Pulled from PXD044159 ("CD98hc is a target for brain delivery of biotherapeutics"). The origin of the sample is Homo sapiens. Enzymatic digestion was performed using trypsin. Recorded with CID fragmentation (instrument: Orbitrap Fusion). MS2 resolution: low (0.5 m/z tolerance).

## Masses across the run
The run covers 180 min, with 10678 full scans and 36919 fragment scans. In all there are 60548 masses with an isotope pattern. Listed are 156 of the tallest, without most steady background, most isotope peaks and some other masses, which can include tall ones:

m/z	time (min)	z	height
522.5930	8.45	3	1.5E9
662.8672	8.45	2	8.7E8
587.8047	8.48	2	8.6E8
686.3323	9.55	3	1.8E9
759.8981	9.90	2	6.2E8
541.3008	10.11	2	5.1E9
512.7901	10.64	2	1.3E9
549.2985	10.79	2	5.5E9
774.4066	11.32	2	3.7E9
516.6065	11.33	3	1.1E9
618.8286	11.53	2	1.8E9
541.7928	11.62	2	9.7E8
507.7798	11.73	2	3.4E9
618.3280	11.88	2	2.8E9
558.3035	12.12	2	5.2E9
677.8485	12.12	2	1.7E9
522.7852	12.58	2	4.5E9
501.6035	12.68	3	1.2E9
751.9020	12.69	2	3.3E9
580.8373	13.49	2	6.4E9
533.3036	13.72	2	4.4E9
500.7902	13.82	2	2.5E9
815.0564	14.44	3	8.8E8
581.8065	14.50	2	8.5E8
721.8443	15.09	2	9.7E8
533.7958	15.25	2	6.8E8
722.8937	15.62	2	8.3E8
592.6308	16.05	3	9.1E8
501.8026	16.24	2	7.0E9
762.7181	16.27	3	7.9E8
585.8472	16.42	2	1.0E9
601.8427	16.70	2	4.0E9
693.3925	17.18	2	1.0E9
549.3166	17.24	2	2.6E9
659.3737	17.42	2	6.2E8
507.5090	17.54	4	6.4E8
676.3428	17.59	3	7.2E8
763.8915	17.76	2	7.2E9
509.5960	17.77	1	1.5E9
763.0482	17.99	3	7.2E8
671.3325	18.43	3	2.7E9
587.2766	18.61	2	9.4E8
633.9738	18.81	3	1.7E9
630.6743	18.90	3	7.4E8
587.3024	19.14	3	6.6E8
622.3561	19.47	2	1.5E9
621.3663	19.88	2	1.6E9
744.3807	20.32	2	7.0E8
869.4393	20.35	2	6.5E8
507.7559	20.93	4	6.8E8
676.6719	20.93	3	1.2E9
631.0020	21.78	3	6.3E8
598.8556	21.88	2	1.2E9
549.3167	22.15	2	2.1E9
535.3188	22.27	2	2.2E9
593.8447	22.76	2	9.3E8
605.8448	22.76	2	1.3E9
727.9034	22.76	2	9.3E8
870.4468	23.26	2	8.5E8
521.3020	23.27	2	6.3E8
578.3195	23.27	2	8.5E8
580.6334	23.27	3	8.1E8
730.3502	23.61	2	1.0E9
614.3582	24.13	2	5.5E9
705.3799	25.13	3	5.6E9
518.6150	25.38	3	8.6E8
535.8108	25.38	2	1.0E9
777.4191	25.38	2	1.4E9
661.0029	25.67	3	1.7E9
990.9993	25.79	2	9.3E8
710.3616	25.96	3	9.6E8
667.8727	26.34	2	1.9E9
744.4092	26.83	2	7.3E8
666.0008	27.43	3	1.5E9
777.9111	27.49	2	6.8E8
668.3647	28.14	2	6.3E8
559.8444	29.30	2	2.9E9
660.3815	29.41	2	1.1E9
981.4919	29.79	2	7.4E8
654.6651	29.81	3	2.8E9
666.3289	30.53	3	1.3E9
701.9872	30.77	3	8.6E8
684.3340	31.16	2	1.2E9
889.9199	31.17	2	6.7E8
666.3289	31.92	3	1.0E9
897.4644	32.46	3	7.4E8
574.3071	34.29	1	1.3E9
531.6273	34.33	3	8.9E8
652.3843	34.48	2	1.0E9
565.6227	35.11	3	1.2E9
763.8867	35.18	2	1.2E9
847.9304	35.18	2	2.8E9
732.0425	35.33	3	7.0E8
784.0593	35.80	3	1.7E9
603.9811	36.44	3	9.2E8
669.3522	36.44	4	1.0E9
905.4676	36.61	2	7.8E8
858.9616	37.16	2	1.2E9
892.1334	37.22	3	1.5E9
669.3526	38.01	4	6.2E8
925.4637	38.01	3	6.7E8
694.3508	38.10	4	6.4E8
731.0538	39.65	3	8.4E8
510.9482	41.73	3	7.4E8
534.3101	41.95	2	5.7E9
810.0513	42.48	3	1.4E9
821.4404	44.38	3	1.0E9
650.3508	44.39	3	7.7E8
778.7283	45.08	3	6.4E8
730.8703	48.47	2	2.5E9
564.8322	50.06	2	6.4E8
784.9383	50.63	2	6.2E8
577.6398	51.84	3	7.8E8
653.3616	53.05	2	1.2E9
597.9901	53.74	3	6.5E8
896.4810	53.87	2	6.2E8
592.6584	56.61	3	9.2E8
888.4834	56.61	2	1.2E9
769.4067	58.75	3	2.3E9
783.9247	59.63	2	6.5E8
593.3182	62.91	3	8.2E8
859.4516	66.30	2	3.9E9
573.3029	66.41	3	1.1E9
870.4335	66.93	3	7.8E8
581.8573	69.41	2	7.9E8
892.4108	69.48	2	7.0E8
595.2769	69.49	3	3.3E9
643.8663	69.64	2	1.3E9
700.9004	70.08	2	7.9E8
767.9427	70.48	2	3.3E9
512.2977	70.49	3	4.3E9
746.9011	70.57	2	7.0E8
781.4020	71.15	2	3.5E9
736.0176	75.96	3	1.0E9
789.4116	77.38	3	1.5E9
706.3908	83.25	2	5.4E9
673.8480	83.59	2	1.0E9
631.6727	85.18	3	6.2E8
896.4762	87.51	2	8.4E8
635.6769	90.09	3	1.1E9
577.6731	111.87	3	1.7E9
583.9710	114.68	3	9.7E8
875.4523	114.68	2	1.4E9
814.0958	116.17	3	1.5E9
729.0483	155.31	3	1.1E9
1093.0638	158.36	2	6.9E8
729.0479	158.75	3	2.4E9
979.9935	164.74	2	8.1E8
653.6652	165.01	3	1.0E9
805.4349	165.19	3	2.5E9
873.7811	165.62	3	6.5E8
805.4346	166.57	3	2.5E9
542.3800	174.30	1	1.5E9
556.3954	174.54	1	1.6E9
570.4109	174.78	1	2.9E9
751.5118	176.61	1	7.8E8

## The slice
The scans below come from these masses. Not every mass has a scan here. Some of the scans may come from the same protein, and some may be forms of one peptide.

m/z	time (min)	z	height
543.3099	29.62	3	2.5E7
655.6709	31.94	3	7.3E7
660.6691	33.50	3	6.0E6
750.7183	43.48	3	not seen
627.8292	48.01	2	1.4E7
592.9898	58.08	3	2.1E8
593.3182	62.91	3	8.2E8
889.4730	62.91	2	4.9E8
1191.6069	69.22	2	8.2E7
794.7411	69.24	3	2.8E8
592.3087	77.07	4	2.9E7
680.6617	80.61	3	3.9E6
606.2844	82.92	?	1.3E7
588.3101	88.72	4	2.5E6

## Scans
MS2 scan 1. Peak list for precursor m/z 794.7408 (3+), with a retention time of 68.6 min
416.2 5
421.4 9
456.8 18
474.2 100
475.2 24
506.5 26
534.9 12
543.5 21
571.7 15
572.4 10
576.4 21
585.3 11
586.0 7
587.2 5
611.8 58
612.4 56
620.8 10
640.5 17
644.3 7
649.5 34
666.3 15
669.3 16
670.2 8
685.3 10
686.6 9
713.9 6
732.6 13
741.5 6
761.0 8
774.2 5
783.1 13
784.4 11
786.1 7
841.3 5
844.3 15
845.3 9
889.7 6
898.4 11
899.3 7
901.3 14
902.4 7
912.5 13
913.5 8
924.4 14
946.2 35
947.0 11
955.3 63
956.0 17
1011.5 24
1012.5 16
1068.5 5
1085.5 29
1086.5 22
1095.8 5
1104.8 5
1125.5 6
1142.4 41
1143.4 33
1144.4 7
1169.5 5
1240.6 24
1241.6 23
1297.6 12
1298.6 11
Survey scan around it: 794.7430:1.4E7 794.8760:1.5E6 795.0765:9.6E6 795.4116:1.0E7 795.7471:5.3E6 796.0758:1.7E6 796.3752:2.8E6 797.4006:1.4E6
Peptide matches:
  (+229.16)-GEP(+15.99)GVVGAVGTAGPSGP(+15.99)SGLP(+15.99)GER | likely
Protein: Collagen alpha-2(I) chain (COL1A2, P08123), if the peptide is right
Labelled peaks:
y4 474.2
y6 +GL 644.3
y8 +P(+15.99)S 844.3
y9 +G 901.3
y11 +PS 1085.5
y11(2+) 543.5
y12 +G 1142.4
y12(2+) 571.7
b2 +(+229.16)-GE 416.2
b5 +P(+15.99)GV 685.3
b7 +VG 841.3
b7(2+) 421.4
b8 +A 912.5
b8(2+) 456.8
b11 +VGT 1169.5
b12 +A 1240.6
b12(2+) 620.8
b13 +G 1297.6
b13(2+) 649.5
b15(2+) +PS 741.5
b19(2+) 898.4
b20(2+) +L 955.3
b23(2+) +P(+15.99)GE 1104.8
y12-NH3 1125.5
b12-H2O(2+) 611.8
b13-H2O(2+) 640.5
b16-H2O(2+) 761.0
b20-H2O(2+) 946.2
b9 or b21(2+) 1011.5
y4+i 475.2
y8+i 845.3
y9+i 902.4
b8+i 913.5
y11+i 1086.5
y12+i 1143.4
b12+i 1241.6
b13+i 1298.6

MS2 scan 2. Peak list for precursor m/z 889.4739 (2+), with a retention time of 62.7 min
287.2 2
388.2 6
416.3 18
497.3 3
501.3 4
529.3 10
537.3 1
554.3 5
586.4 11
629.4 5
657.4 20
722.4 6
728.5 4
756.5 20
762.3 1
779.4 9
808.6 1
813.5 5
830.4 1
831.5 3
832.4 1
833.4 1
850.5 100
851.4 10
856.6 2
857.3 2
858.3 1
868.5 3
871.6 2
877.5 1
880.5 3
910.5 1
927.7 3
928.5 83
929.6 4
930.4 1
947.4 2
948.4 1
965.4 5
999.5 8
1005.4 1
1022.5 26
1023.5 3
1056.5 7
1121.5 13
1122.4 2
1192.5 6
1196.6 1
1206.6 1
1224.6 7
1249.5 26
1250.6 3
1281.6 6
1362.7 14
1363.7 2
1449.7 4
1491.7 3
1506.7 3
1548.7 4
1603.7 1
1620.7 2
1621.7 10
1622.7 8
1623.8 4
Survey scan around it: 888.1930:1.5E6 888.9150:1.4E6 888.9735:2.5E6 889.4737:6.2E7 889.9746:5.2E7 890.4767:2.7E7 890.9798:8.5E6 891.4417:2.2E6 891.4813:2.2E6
Peptide matches:
  (+229.16)-GEIGAVGN(+0.98)AGPAGPAGPR | near certain
Protein: Collagen alpha-2(I) chain (COL1A2, P08123)
Labelled peaks:
y5 497.3
y6 +G 554.3
y8 +PA 722.4
y9 +G 779.4
y10 +A 850.5
y11 +N(+0.98) 965.4
y12 +G 1022.5
y13 +V 1121.5
y14 +A 1192.5
y15 +G 1249.5
y16 +I 1362.7
y17 +E 1491.7
b1 +(+229.16)-G 287.2
b2 +E 416.3
b3 +I 529.3
b4 +G 586.4
b5 +A 657.4
b6 +V 756.5
b7 +G 813.5
b8 +N(+0.98) 928.5
b9 +A 999.5
b10 +G 1056.5
b12 +PA 1224.6
b13 +G 1281.6
b15 +PA 1449.7
b16 +G 1506.7
y11-H2O 947.4
b8-H2O 910.5
a2 388.2
a3 501.3
a5 629.4
a6 728.5
precursor-H2O(2+) 880.5
y10+i 851.4
b8+i 929.6
y12+i 1023.5
y13+i 1122.4
y15+i 1250.6
y16+i 1363.7

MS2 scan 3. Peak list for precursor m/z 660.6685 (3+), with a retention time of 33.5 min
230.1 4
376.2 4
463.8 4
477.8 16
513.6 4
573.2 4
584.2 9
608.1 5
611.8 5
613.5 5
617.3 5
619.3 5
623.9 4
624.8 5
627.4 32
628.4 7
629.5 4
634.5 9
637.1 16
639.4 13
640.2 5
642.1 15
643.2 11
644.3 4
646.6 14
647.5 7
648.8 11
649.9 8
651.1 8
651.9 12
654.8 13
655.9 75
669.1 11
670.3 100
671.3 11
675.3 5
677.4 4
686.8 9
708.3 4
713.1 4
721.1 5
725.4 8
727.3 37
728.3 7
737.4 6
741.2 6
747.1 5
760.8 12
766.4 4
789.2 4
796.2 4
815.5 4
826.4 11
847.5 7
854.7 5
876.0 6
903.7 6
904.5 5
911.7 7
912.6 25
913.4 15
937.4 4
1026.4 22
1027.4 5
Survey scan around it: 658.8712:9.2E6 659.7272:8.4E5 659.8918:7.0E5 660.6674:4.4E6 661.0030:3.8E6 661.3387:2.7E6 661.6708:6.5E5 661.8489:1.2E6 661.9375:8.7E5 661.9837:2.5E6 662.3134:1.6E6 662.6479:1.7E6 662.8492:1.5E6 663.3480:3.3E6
Peptide matches:
  (+229.16)-GPNGDAGRP(+15.99)GEPGLMGPR | very likely
Protein: Collagen alpha-2(I) chain (COL1A2, P08123)
Labelled peaks:
y5 573.2
y7 +PG 727.3
y10 +P(+15.99)GE 1026.4
y13(2+) +AGR 655.9
y17(2+) 847.5
b5 670.3
b8(2+) +AGR 477.8
b11(2+) +P(+15.99)GE 627.4
b14(2+) +PGL 760.8
b15(2+) +M 826.4
b8-NH3 937.4
precursor-H2O(3+) 654.8
b5+i 671.3
y7+i 728.3
y10+i 1027.4

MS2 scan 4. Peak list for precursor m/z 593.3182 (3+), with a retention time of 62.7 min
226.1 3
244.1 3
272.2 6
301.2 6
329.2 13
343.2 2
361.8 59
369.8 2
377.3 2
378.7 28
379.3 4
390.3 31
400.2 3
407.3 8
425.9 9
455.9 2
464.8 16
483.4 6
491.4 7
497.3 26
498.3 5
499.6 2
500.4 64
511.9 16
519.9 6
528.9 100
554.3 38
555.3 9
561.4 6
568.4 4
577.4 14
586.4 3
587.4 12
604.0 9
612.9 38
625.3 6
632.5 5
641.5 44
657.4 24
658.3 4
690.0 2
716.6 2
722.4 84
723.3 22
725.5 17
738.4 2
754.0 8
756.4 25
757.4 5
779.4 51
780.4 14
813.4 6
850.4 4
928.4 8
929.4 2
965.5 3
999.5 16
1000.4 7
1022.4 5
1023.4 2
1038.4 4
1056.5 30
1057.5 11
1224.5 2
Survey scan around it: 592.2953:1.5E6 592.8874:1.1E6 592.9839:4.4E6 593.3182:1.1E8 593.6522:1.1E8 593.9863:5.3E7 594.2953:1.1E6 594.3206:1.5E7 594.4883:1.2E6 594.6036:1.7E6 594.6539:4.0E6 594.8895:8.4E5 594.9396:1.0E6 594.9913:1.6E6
The same neutral mass as scan 2, at another charge and at about the same time. Shared peaks include scan 2's b12, y5, y6, y8, y9, y10, y11 and y12.
Peptide matches:
  (+229.16)-GEIGAVGN(+0.98)AGPAGPAGPR | near certain
Protein: Collagen alpha-2(I) chain (COL1A2, P08123)
Labelled peaks:
y2 +PR 272.2
y3 +G 329.2
y4 +A 400.2
y5 +P 497.3
y6 +G 554.3
y8 +PA 722.4
y8(2+) 361.8
y9 +G 779.4
y9(2+) 390.3
y10 +A 850.4
y10(2+) 425.9
y11 +N(+0.98) 965.5
y11(2+) 483.4
y12 +G 1022.4
y12(2+) 511.9
y13(2+) +V 561.4
b4 586.4
b5 +A 657.4
b6 +V 756.4
b6(2+) 378.7
b7 +G 813.4
b7(2+) 407.3
b8 +N(+0.98) 928.4
b8(2+) 464.8
b9 +A 999.5
b9(2+) 500.4
b10 +G 1056.5
b10(2+) 528.9
b11(2+) +P 577.4
b12 +A 1224.5
b12(2+) 612.9
b13(2+) +G 641.5
b14(2+) +P 690.0
b15(2+) +A 725.5
b16(2+) +G 754.0
b6-H2O 738.4
b9-H2O(2+) 491.4
b10-H2O 1038.4
b10-H2O(2+) 519.9
b12-H2O(2+) 604.0
b13-H2O(2+) 632.5
precursor-H2O(3+) 587.4
y5+i 498.3
y6+i 555.3
b5+i 658.3
y8+i 723.3
b6+i 757.4
y9+i 780.4
b8+i 929.4
b9+i 1000.4
y12+i 1023.4
b10+i 1057.5

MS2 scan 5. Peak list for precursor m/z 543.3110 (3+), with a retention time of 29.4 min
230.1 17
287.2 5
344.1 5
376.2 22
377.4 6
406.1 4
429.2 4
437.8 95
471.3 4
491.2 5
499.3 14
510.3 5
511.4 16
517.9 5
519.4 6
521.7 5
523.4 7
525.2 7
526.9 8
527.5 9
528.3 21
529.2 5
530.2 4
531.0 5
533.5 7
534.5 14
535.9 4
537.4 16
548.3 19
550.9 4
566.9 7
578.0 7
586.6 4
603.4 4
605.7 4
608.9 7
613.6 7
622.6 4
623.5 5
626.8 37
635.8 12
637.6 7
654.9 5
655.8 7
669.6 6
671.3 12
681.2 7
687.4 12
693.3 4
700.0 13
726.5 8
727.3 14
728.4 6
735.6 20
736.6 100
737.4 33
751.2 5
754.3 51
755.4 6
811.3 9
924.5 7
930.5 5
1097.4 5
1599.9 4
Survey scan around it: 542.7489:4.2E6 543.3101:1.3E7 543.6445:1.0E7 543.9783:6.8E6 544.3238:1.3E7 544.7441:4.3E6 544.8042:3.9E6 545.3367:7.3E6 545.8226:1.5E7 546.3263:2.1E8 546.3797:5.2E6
Peptide matches:
  (+229.16)-GPSGPQ(+0.98)GIRGDK(+229.16) | near certain
Protein: Collagen alpha-2(I) chain (COL1A2, P08123)
Labelled peaks:
y1 +K(+229.16) 376.2
y2 +D 491.2
y3 +G 548.3
y6(2+) +GIR 437.8
y8(2+) +PQ(+0.98) 550.9
y11(2+) +PSG 671.3
b1 +(+229.16)-G 287.2
b3 +PS 471.3
b4 +G 528.3
b6 +PQ(+0.98) 754.3
b7 +G 811.3
b8 +I 924.5
b11(2+) +RGD 626.8
y4-NH3 687.4
b4-H2O 510.3
precursor-H2O(3+) 537.4
y1+i 377.4
b4+i 529.2
b6+i 755.4

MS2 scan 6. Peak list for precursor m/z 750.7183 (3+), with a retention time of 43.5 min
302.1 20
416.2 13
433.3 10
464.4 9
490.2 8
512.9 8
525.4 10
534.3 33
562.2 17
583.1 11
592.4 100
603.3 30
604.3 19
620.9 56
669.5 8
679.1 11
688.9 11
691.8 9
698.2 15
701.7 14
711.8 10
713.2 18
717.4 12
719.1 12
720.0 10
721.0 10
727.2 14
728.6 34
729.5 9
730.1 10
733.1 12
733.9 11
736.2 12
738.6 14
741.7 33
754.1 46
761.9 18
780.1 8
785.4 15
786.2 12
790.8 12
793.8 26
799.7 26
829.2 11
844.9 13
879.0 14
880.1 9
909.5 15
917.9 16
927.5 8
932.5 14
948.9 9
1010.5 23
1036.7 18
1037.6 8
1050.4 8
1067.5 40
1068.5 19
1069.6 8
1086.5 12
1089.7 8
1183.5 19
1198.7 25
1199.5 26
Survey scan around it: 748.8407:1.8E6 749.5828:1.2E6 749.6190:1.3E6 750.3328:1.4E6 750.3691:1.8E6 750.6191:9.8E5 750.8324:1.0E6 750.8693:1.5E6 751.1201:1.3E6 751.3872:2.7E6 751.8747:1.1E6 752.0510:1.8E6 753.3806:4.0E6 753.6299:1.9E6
Peptide matches:
  (+229.16)-GEPGSAGPQGPPGPSGEEGK(+229.16) | near certain
Protein: Collagen alpha-2(I) chain (COL1A2, P08123)
Labelled peaks:
y2 +GK(+229.16) 433.3
y3 +E 562.2
y7 932.5
y9 +PG 1086.5
y10 +P 1183.5
y10(2+) 592.4
y11(2+) +G 620.9
y14(2+) +GPQ 761.9
y18(2+) 917.9
b2 +(+229.16)-GE 416.2
b6 728.6
b7 +G 785.4
b9 +PQ 1010.5
b10 +G 1067.5
b10(2+) 534.3
b16(2+) 780.1
b17(2+) +E 844.9
b10-NH3 1050.4
b10-H2O(2+) 525.4
b6+i 729.5
b10+i 1068.5

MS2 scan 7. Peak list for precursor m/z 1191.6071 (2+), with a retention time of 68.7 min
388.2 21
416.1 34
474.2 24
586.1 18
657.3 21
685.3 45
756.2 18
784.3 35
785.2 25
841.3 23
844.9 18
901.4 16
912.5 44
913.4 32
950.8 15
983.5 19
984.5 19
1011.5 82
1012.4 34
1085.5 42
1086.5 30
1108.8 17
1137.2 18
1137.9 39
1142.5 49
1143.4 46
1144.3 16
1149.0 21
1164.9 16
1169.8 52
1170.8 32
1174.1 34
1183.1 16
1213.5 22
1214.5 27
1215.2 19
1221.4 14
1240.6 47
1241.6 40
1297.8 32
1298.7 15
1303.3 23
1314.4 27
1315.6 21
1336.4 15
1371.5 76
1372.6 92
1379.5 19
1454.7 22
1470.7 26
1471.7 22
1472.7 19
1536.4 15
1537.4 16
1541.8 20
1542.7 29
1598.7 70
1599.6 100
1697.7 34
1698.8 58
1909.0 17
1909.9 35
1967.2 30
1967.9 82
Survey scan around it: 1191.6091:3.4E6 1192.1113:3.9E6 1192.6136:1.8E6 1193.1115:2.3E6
Peptide matches:
  (+229.16)-GEP(+15.99)GVVGAVGTAGPSGP(+15.99)SGLP(+15.99)GER | toss-up
  (+229.16)-GEP(+15.99)GVVGAVGTAGP(+15.99)SGPSGLP(+15.99)GER | long shot
Protein: Collagen alpha-2(I) chain (COL1A2, P08123), if the peptide is right
Labelled peaks, taking the likeliest candidate:
y4 474.2
y9 901.4
y11 +PS 1085.5
y12 +G 1142.5
y13 +A 1213.5
y14 +T 1314.4
y15 +G 1371.5
y16 +V 1470.7
y17 +A 1541.8
y18 +G 1598.7
y19 +V 1697.7
y22 +P(+15.99)GV 1967.2
b2 +(+229.16)-GE 416.1
b4 +P(+15.99)G 586.1
b5 +V 685.3
b6 +V 784.3
b7 +G 841.3
b8 +A 912.5
b9 +V 1011.5
b12 +GTA 1240.6
b13 +G 1297.8
b20 1909.0
a2 388.2
a5 657.3
a6 756.2
a9 983.5
b8+i 913.4
b9+i 1012.4
y11+i 1086.5
b12+i 1241.6
b13+i 1298.7
y16+i 1471.7

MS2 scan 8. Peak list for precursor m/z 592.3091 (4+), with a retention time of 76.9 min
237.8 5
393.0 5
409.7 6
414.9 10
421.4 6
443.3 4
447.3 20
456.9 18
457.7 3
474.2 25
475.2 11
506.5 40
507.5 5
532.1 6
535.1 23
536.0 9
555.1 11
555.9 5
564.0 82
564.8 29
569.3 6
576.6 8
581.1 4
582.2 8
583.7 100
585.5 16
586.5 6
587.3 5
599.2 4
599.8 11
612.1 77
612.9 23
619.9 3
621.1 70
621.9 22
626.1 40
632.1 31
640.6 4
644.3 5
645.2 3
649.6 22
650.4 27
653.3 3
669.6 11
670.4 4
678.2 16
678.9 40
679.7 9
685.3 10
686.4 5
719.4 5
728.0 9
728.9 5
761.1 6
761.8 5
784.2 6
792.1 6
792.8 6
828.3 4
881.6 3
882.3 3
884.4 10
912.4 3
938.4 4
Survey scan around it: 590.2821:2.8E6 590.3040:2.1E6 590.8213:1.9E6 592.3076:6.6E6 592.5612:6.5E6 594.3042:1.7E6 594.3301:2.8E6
Peptide matches:
  (+229.16)-GEP(+15.99)GVVGAVGTAGPSGPSGLP(+15.99)GER | likely
Protein: Collagen alpha-2(I) chain (COL1A2, P08123), if the peptide is right
Labelled peaks:
y4 474.2
y6 +GL 644.3
y8 +PS 828.3
y8(2+) 414.9
y12(2+) 564.0
y15(2+) +GTA 678.2
y16(2+) +V 728.0
y18(2+) +GA 792.1
b5 685.3
b8 +VGA 912.4
b9(2+) +V 506.5
b11(2+) +GT 585.5
b12(2+) +A 621.1
b13(2+) +G 649.6
b12-H2O(2+) 612.1
b5+i 686.4

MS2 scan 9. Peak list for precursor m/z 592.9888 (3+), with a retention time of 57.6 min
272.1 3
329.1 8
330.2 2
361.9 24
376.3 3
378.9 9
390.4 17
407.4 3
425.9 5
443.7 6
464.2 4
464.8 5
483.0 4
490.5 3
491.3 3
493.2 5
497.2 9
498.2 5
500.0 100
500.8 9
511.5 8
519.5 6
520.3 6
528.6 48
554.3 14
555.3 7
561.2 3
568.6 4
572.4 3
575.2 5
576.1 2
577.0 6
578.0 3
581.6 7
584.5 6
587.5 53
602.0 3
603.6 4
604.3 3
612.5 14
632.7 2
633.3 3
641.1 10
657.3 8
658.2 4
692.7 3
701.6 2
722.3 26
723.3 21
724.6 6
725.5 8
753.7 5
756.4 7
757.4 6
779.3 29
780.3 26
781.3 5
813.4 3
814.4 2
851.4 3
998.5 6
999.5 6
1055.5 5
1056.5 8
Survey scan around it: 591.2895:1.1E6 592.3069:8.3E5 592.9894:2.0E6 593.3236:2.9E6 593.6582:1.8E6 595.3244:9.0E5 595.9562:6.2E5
Against scan 4, the neutral mass is about 0.99 Da lighter. Recurring here: scan 4's y3, y5, y6, y8, y8(2+), y9, y9(2+) and y12(2+).
Peptide matches:
  (+229.16)-GEIGAVGNAGPAGPAGPR | near certain
Protein: Collagen alpha-2(I) chain (COL1A2, P08123)
Labelled peaks:
y2 +PR 272.1
y3 +G 329.1
y5 +PA 497.2
y6 +G 554.3
y8 +PA 722.3
y8(2+) 361.9
y9 +G 779.3
y9(2+) 390.4
y12(2+) +GNA 511.5
b5 657.3
b6 +V 756.4
b6(2+) 378.9
b7 +G 813.4
b9 +NA 998.5
b9(2+) 500.0
b10 +G 1055.5
b10(2+) 528.6
b12(2+) +PA 612.5
b13(2+) +G 641.1
b5+i 658.2

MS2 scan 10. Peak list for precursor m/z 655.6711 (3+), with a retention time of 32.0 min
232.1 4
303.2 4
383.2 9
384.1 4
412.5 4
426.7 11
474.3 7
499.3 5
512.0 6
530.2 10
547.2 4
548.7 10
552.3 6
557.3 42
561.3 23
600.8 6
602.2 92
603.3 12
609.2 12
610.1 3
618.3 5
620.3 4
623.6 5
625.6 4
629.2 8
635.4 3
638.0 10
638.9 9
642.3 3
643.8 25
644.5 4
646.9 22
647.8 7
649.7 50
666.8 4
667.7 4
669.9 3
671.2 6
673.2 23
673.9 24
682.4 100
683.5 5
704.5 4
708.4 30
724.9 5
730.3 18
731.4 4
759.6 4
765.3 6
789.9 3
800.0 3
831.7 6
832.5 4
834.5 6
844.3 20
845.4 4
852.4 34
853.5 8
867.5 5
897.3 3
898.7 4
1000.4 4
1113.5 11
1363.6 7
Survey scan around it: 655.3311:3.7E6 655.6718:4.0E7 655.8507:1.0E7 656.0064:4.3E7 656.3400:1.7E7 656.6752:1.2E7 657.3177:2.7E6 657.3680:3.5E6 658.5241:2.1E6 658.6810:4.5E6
Peptide matches:
  (+229.16)-GPPGAVGSP(+15.99)GVNGAP(+15.99)GEAGR | likely
Protein: Collagen alpha-2(I) chain (COL1A2, P08123), if the peptide is right
Labelled peaks:
y2 +GR 232.1
y3 +A 303.2
y6 +P(+15.99)GE 602.2
y8 +GA 730.3
y9 +N 844.3
y11 +GV 1000.4
y12 +P(+15.99) 1113.5
y12(2+) 557.3
y13(2+) +S 600.8
y14(2+) +G 629.2
b6 708.4
b7 +G 765.3
b7(2+) 383.2
b8 +S 852.4
b8(2+) 426.7
b11(2+) +P(+15.99)GV 561.3
b12(2+) +N 618.3
b13(2+) +G 646.9
b14 +A 1363.6
b14(2+) 682.4
b18(2+) 867.5
y14-H2O(2+) 620.3
y15-H2O(2+) 669.9
b8-H2O 834.5
b11-H2O(2+) 552.3
b13-H2O(2+) 638.0
y12-NH3(2+) or y12-H2O(2+) 548.7
b5 or b12-H2O(2+) 609.2
y7 or b14-H2O(2+) 673.2
precursor-H2O(3+) 649.7
y6+i 603.3
y8+i 731.4
y9+i 845.4
b8+i 853.5

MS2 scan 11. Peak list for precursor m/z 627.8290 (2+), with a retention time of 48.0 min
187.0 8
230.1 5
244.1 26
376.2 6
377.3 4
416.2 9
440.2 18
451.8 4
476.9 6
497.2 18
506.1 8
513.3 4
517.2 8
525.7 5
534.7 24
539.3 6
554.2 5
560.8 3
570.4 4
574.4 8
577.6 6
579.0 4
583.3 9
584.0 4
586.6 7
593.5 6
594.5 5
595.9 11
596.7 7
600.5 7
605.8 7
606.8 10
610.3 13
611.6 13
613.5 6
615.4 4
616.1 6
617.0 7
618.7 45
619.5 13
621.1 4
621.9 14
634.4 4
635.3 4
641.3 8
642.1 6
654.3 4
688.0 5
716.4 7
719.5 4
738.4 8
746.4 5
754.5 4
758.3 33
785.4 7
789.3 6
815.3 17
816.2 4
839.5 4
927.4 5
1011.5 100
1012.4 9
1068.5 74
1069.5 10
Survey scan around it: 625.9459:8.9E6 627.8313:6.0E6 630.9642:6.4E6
Peptide matches:
  (+229.16)-GETGPSGPVGPA | near certain
Protein: Collagen alpha-2(I) chain (COL1A2, P08123)
Labelled peaks:
y2 +PA 187.0
y3 +G 244.1
y5 +PV 440.2
y6 +G 497.2
y9 +GPS 738.4
y10 +T 839.5
b2 +(+229.16)-GE 416.2
b3 +T 517.2
b4 +G 574.4
b6 +PS 758.3
b7 +G 815.3
b9 +PV 1011.5
b10 +G 1068.5
precursor-H2O(2+) 618.7
b7+i 816.2
b9+i 1012.4
b10+i 1069.5

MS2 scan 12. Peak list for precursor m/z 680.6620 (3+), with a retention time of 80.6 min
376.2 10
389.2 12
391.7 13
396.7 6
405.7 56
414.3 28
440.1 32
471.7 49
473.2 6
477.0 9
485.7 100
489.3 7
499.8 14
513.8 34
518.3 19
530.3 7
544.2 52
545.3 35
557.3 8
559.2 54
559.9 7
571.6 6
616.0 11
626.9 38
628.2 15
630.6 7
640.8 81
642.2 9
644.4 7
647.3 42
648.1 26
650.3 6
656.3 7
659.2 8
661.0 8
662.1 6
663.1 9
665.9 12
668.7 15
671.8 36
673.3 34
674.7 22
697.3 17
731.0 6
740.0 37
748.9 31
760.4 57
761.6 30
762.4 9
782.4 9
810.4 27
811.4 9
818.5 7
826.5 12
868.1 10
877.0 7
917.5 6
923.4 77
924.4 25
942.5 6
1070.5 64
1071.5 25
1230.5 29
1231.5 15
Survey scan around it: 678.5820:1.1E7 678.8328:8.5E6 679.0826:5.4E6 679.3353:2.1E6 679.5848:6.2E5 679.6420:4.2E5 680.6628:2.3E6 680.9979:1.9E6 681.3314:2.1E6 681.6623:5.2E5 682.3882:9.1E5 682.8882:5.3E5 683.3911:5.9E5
Peptide matches:
  (+229.16)-NAEEHC(+57.02)FYIEETLR | near certain
Protein: EMILIN-2 (EMILIN2, Q9BXX0)
Labelled peaks:
y3 +TLR 389.2
y4 +E 518.3
y5 +E 647.3
y6 +I 760.4
y7 +Y 923.4
y8 +F 1070.5
y9 +C(+57.02) 1230.5
y9(2+) 616.0
y11(2+) +EH 748.9
y11(3+) 499.8
b3 +(+229.16)-NAE 544.2
b4 +E 673.3
b5 +H 810.4
b5(2+) 405.7
b6(2+) +C(+57.02) 485.7
b7(2+) +F 559.2
b8(2+) +Y 640.8
b9(2+) +I 697.3
b11(2+) +EE 826.5
b12(2+) +T 877.0
b4-NH3 656.3
a5 782.4
precursor-H2O(3+) 674.7
y6+i 761.6
b5+i 811.4
y7+i 924.4
y8+i 1071.5
y9+i 1231.5

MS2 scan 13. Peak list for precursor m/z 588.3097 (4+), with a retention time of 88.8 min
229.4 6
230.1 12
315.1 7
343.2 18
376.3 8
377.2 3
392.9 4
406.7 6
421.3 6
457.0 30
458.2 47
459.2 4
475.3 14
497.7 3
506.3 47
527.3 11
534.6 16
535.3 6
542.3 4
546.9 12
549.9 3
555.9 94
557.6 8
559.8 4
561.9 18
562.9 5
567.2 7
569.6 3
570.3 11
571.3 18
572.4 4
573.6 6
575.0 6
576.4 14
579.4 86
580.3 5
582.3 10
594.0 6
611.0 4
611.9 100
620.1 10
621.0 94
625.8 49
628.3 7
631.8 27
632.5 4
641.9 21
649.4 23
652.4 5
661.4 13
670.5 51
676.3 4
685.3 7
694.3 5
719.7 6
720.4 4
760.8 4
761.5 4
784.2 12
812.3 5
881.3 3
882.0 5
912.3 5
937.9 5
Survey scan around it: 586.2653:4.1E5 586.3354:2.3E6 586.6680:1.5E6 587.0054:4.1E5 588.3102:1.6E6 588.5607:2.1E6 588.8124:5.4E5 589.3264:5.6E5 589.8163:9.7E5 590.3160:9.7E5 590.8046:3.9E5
Peptide matches:
  (+229.16)-GEP(+15.99)GVVGAVGTAGPSGPSGLPGER | long shot
Protein: Collagen alpha-2(I) chain (COL1A2, P08123), if the peptide is right
Labelled peaks:
y4 458.2
y5 +L 571.3
y6 +G 628.3
y8 +PS 812.3
y11(2+) +PSG 527.3
y12(2+) +G 555.9
y14(2+) +TA 641.9
y15(2+) +G 670.5
b5 685.3
b8 +VGA 912.3
b8(2+) 457.0
b9(2+) +V 506.3
b12(2+) +GTA 621.0
b13(2+) +G 649.4
y12-H2O(2+) 546.9
y13-H2O(2+) 582.3
y15-H2O(2+) 661.4
b12-H2O(2+) 611.9
y3-H2O or b5(2+) 343.2
y18(2+) or b6 784.2
y4+i 459.2
y5+i 572.4

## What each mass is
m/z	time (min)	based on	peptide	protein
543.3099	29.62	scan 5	(+229.16)-GPSGPQ(+0.98)GIRGDK(+229.16)	COL1A2
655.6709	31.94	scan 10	(+229.16)-GPPGAVGSP(+15.99)GVNGAP(+15.99)GEAGR (uncertain)	COL1A2, if the peptide is right
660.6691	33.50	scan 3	(+229.16)-GPNGDAGRP(+15.99)GEPGLMGPR	COL1A2
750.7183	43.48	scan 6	(+229.16)-GEPGSAGPQGPPGPSGEEGK(+229.16)	COL1A2
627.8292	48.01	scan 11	(+229.16)-GETGPSGPVGPA	COL1A2
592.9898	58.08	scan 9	(+229.16)-GEIGAVGNAGPAGPAGPR	COL1A2
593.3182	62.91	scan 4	(+229.16)-GEIGAVGN(+0.98)AGPAGPAGPR	COL1A2
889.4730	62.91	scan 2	(+229.16)-GEIGAVGN(+0.98)AGPAGPAGPR	COL1A2
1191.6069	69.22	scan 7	(+229.16)-GEP(+15.99)GVVGAVGTAGPSGP(+15.99)SGLP(+15.99)GER (only a guess)	COL1A2, if the peptide is right
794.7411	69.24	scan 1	(+229.16)-GEP(+15.99)GVVGAVGTAGPSGP(+15.99)SGLP(+15.99)GER (uncertain)	COL1A2, if the peptide is right
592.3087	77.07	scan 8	(+229.16)-GEP(+15.99)GVVGAVGTAGPSGPSGLP(+15.99)GER (uncertain)	COL1A2, if the peptide is right
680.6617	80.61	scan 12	(+229.16)-NAEEHC(+57.02)FYIEETLR	EMILIN2
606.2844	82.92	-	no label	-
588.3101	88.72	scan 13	(+229.16)-GEP(+15.99)GVVGAVGTAGPSGPSGLPGER (only a guess)	COL1A2, if the peptide is right

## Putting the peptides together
- Scans 2, 3, 4, 5, 6, 9 and 11: 5 peptides of Collagen alpha-2(I) chain (COL1A2, P08123). These scans cover residues 265-282, 361-380, 433-450, 979-990 and 997-1008 of its 1366 residues. Scans 1, 7, 8, 10 and 13 may belong here too.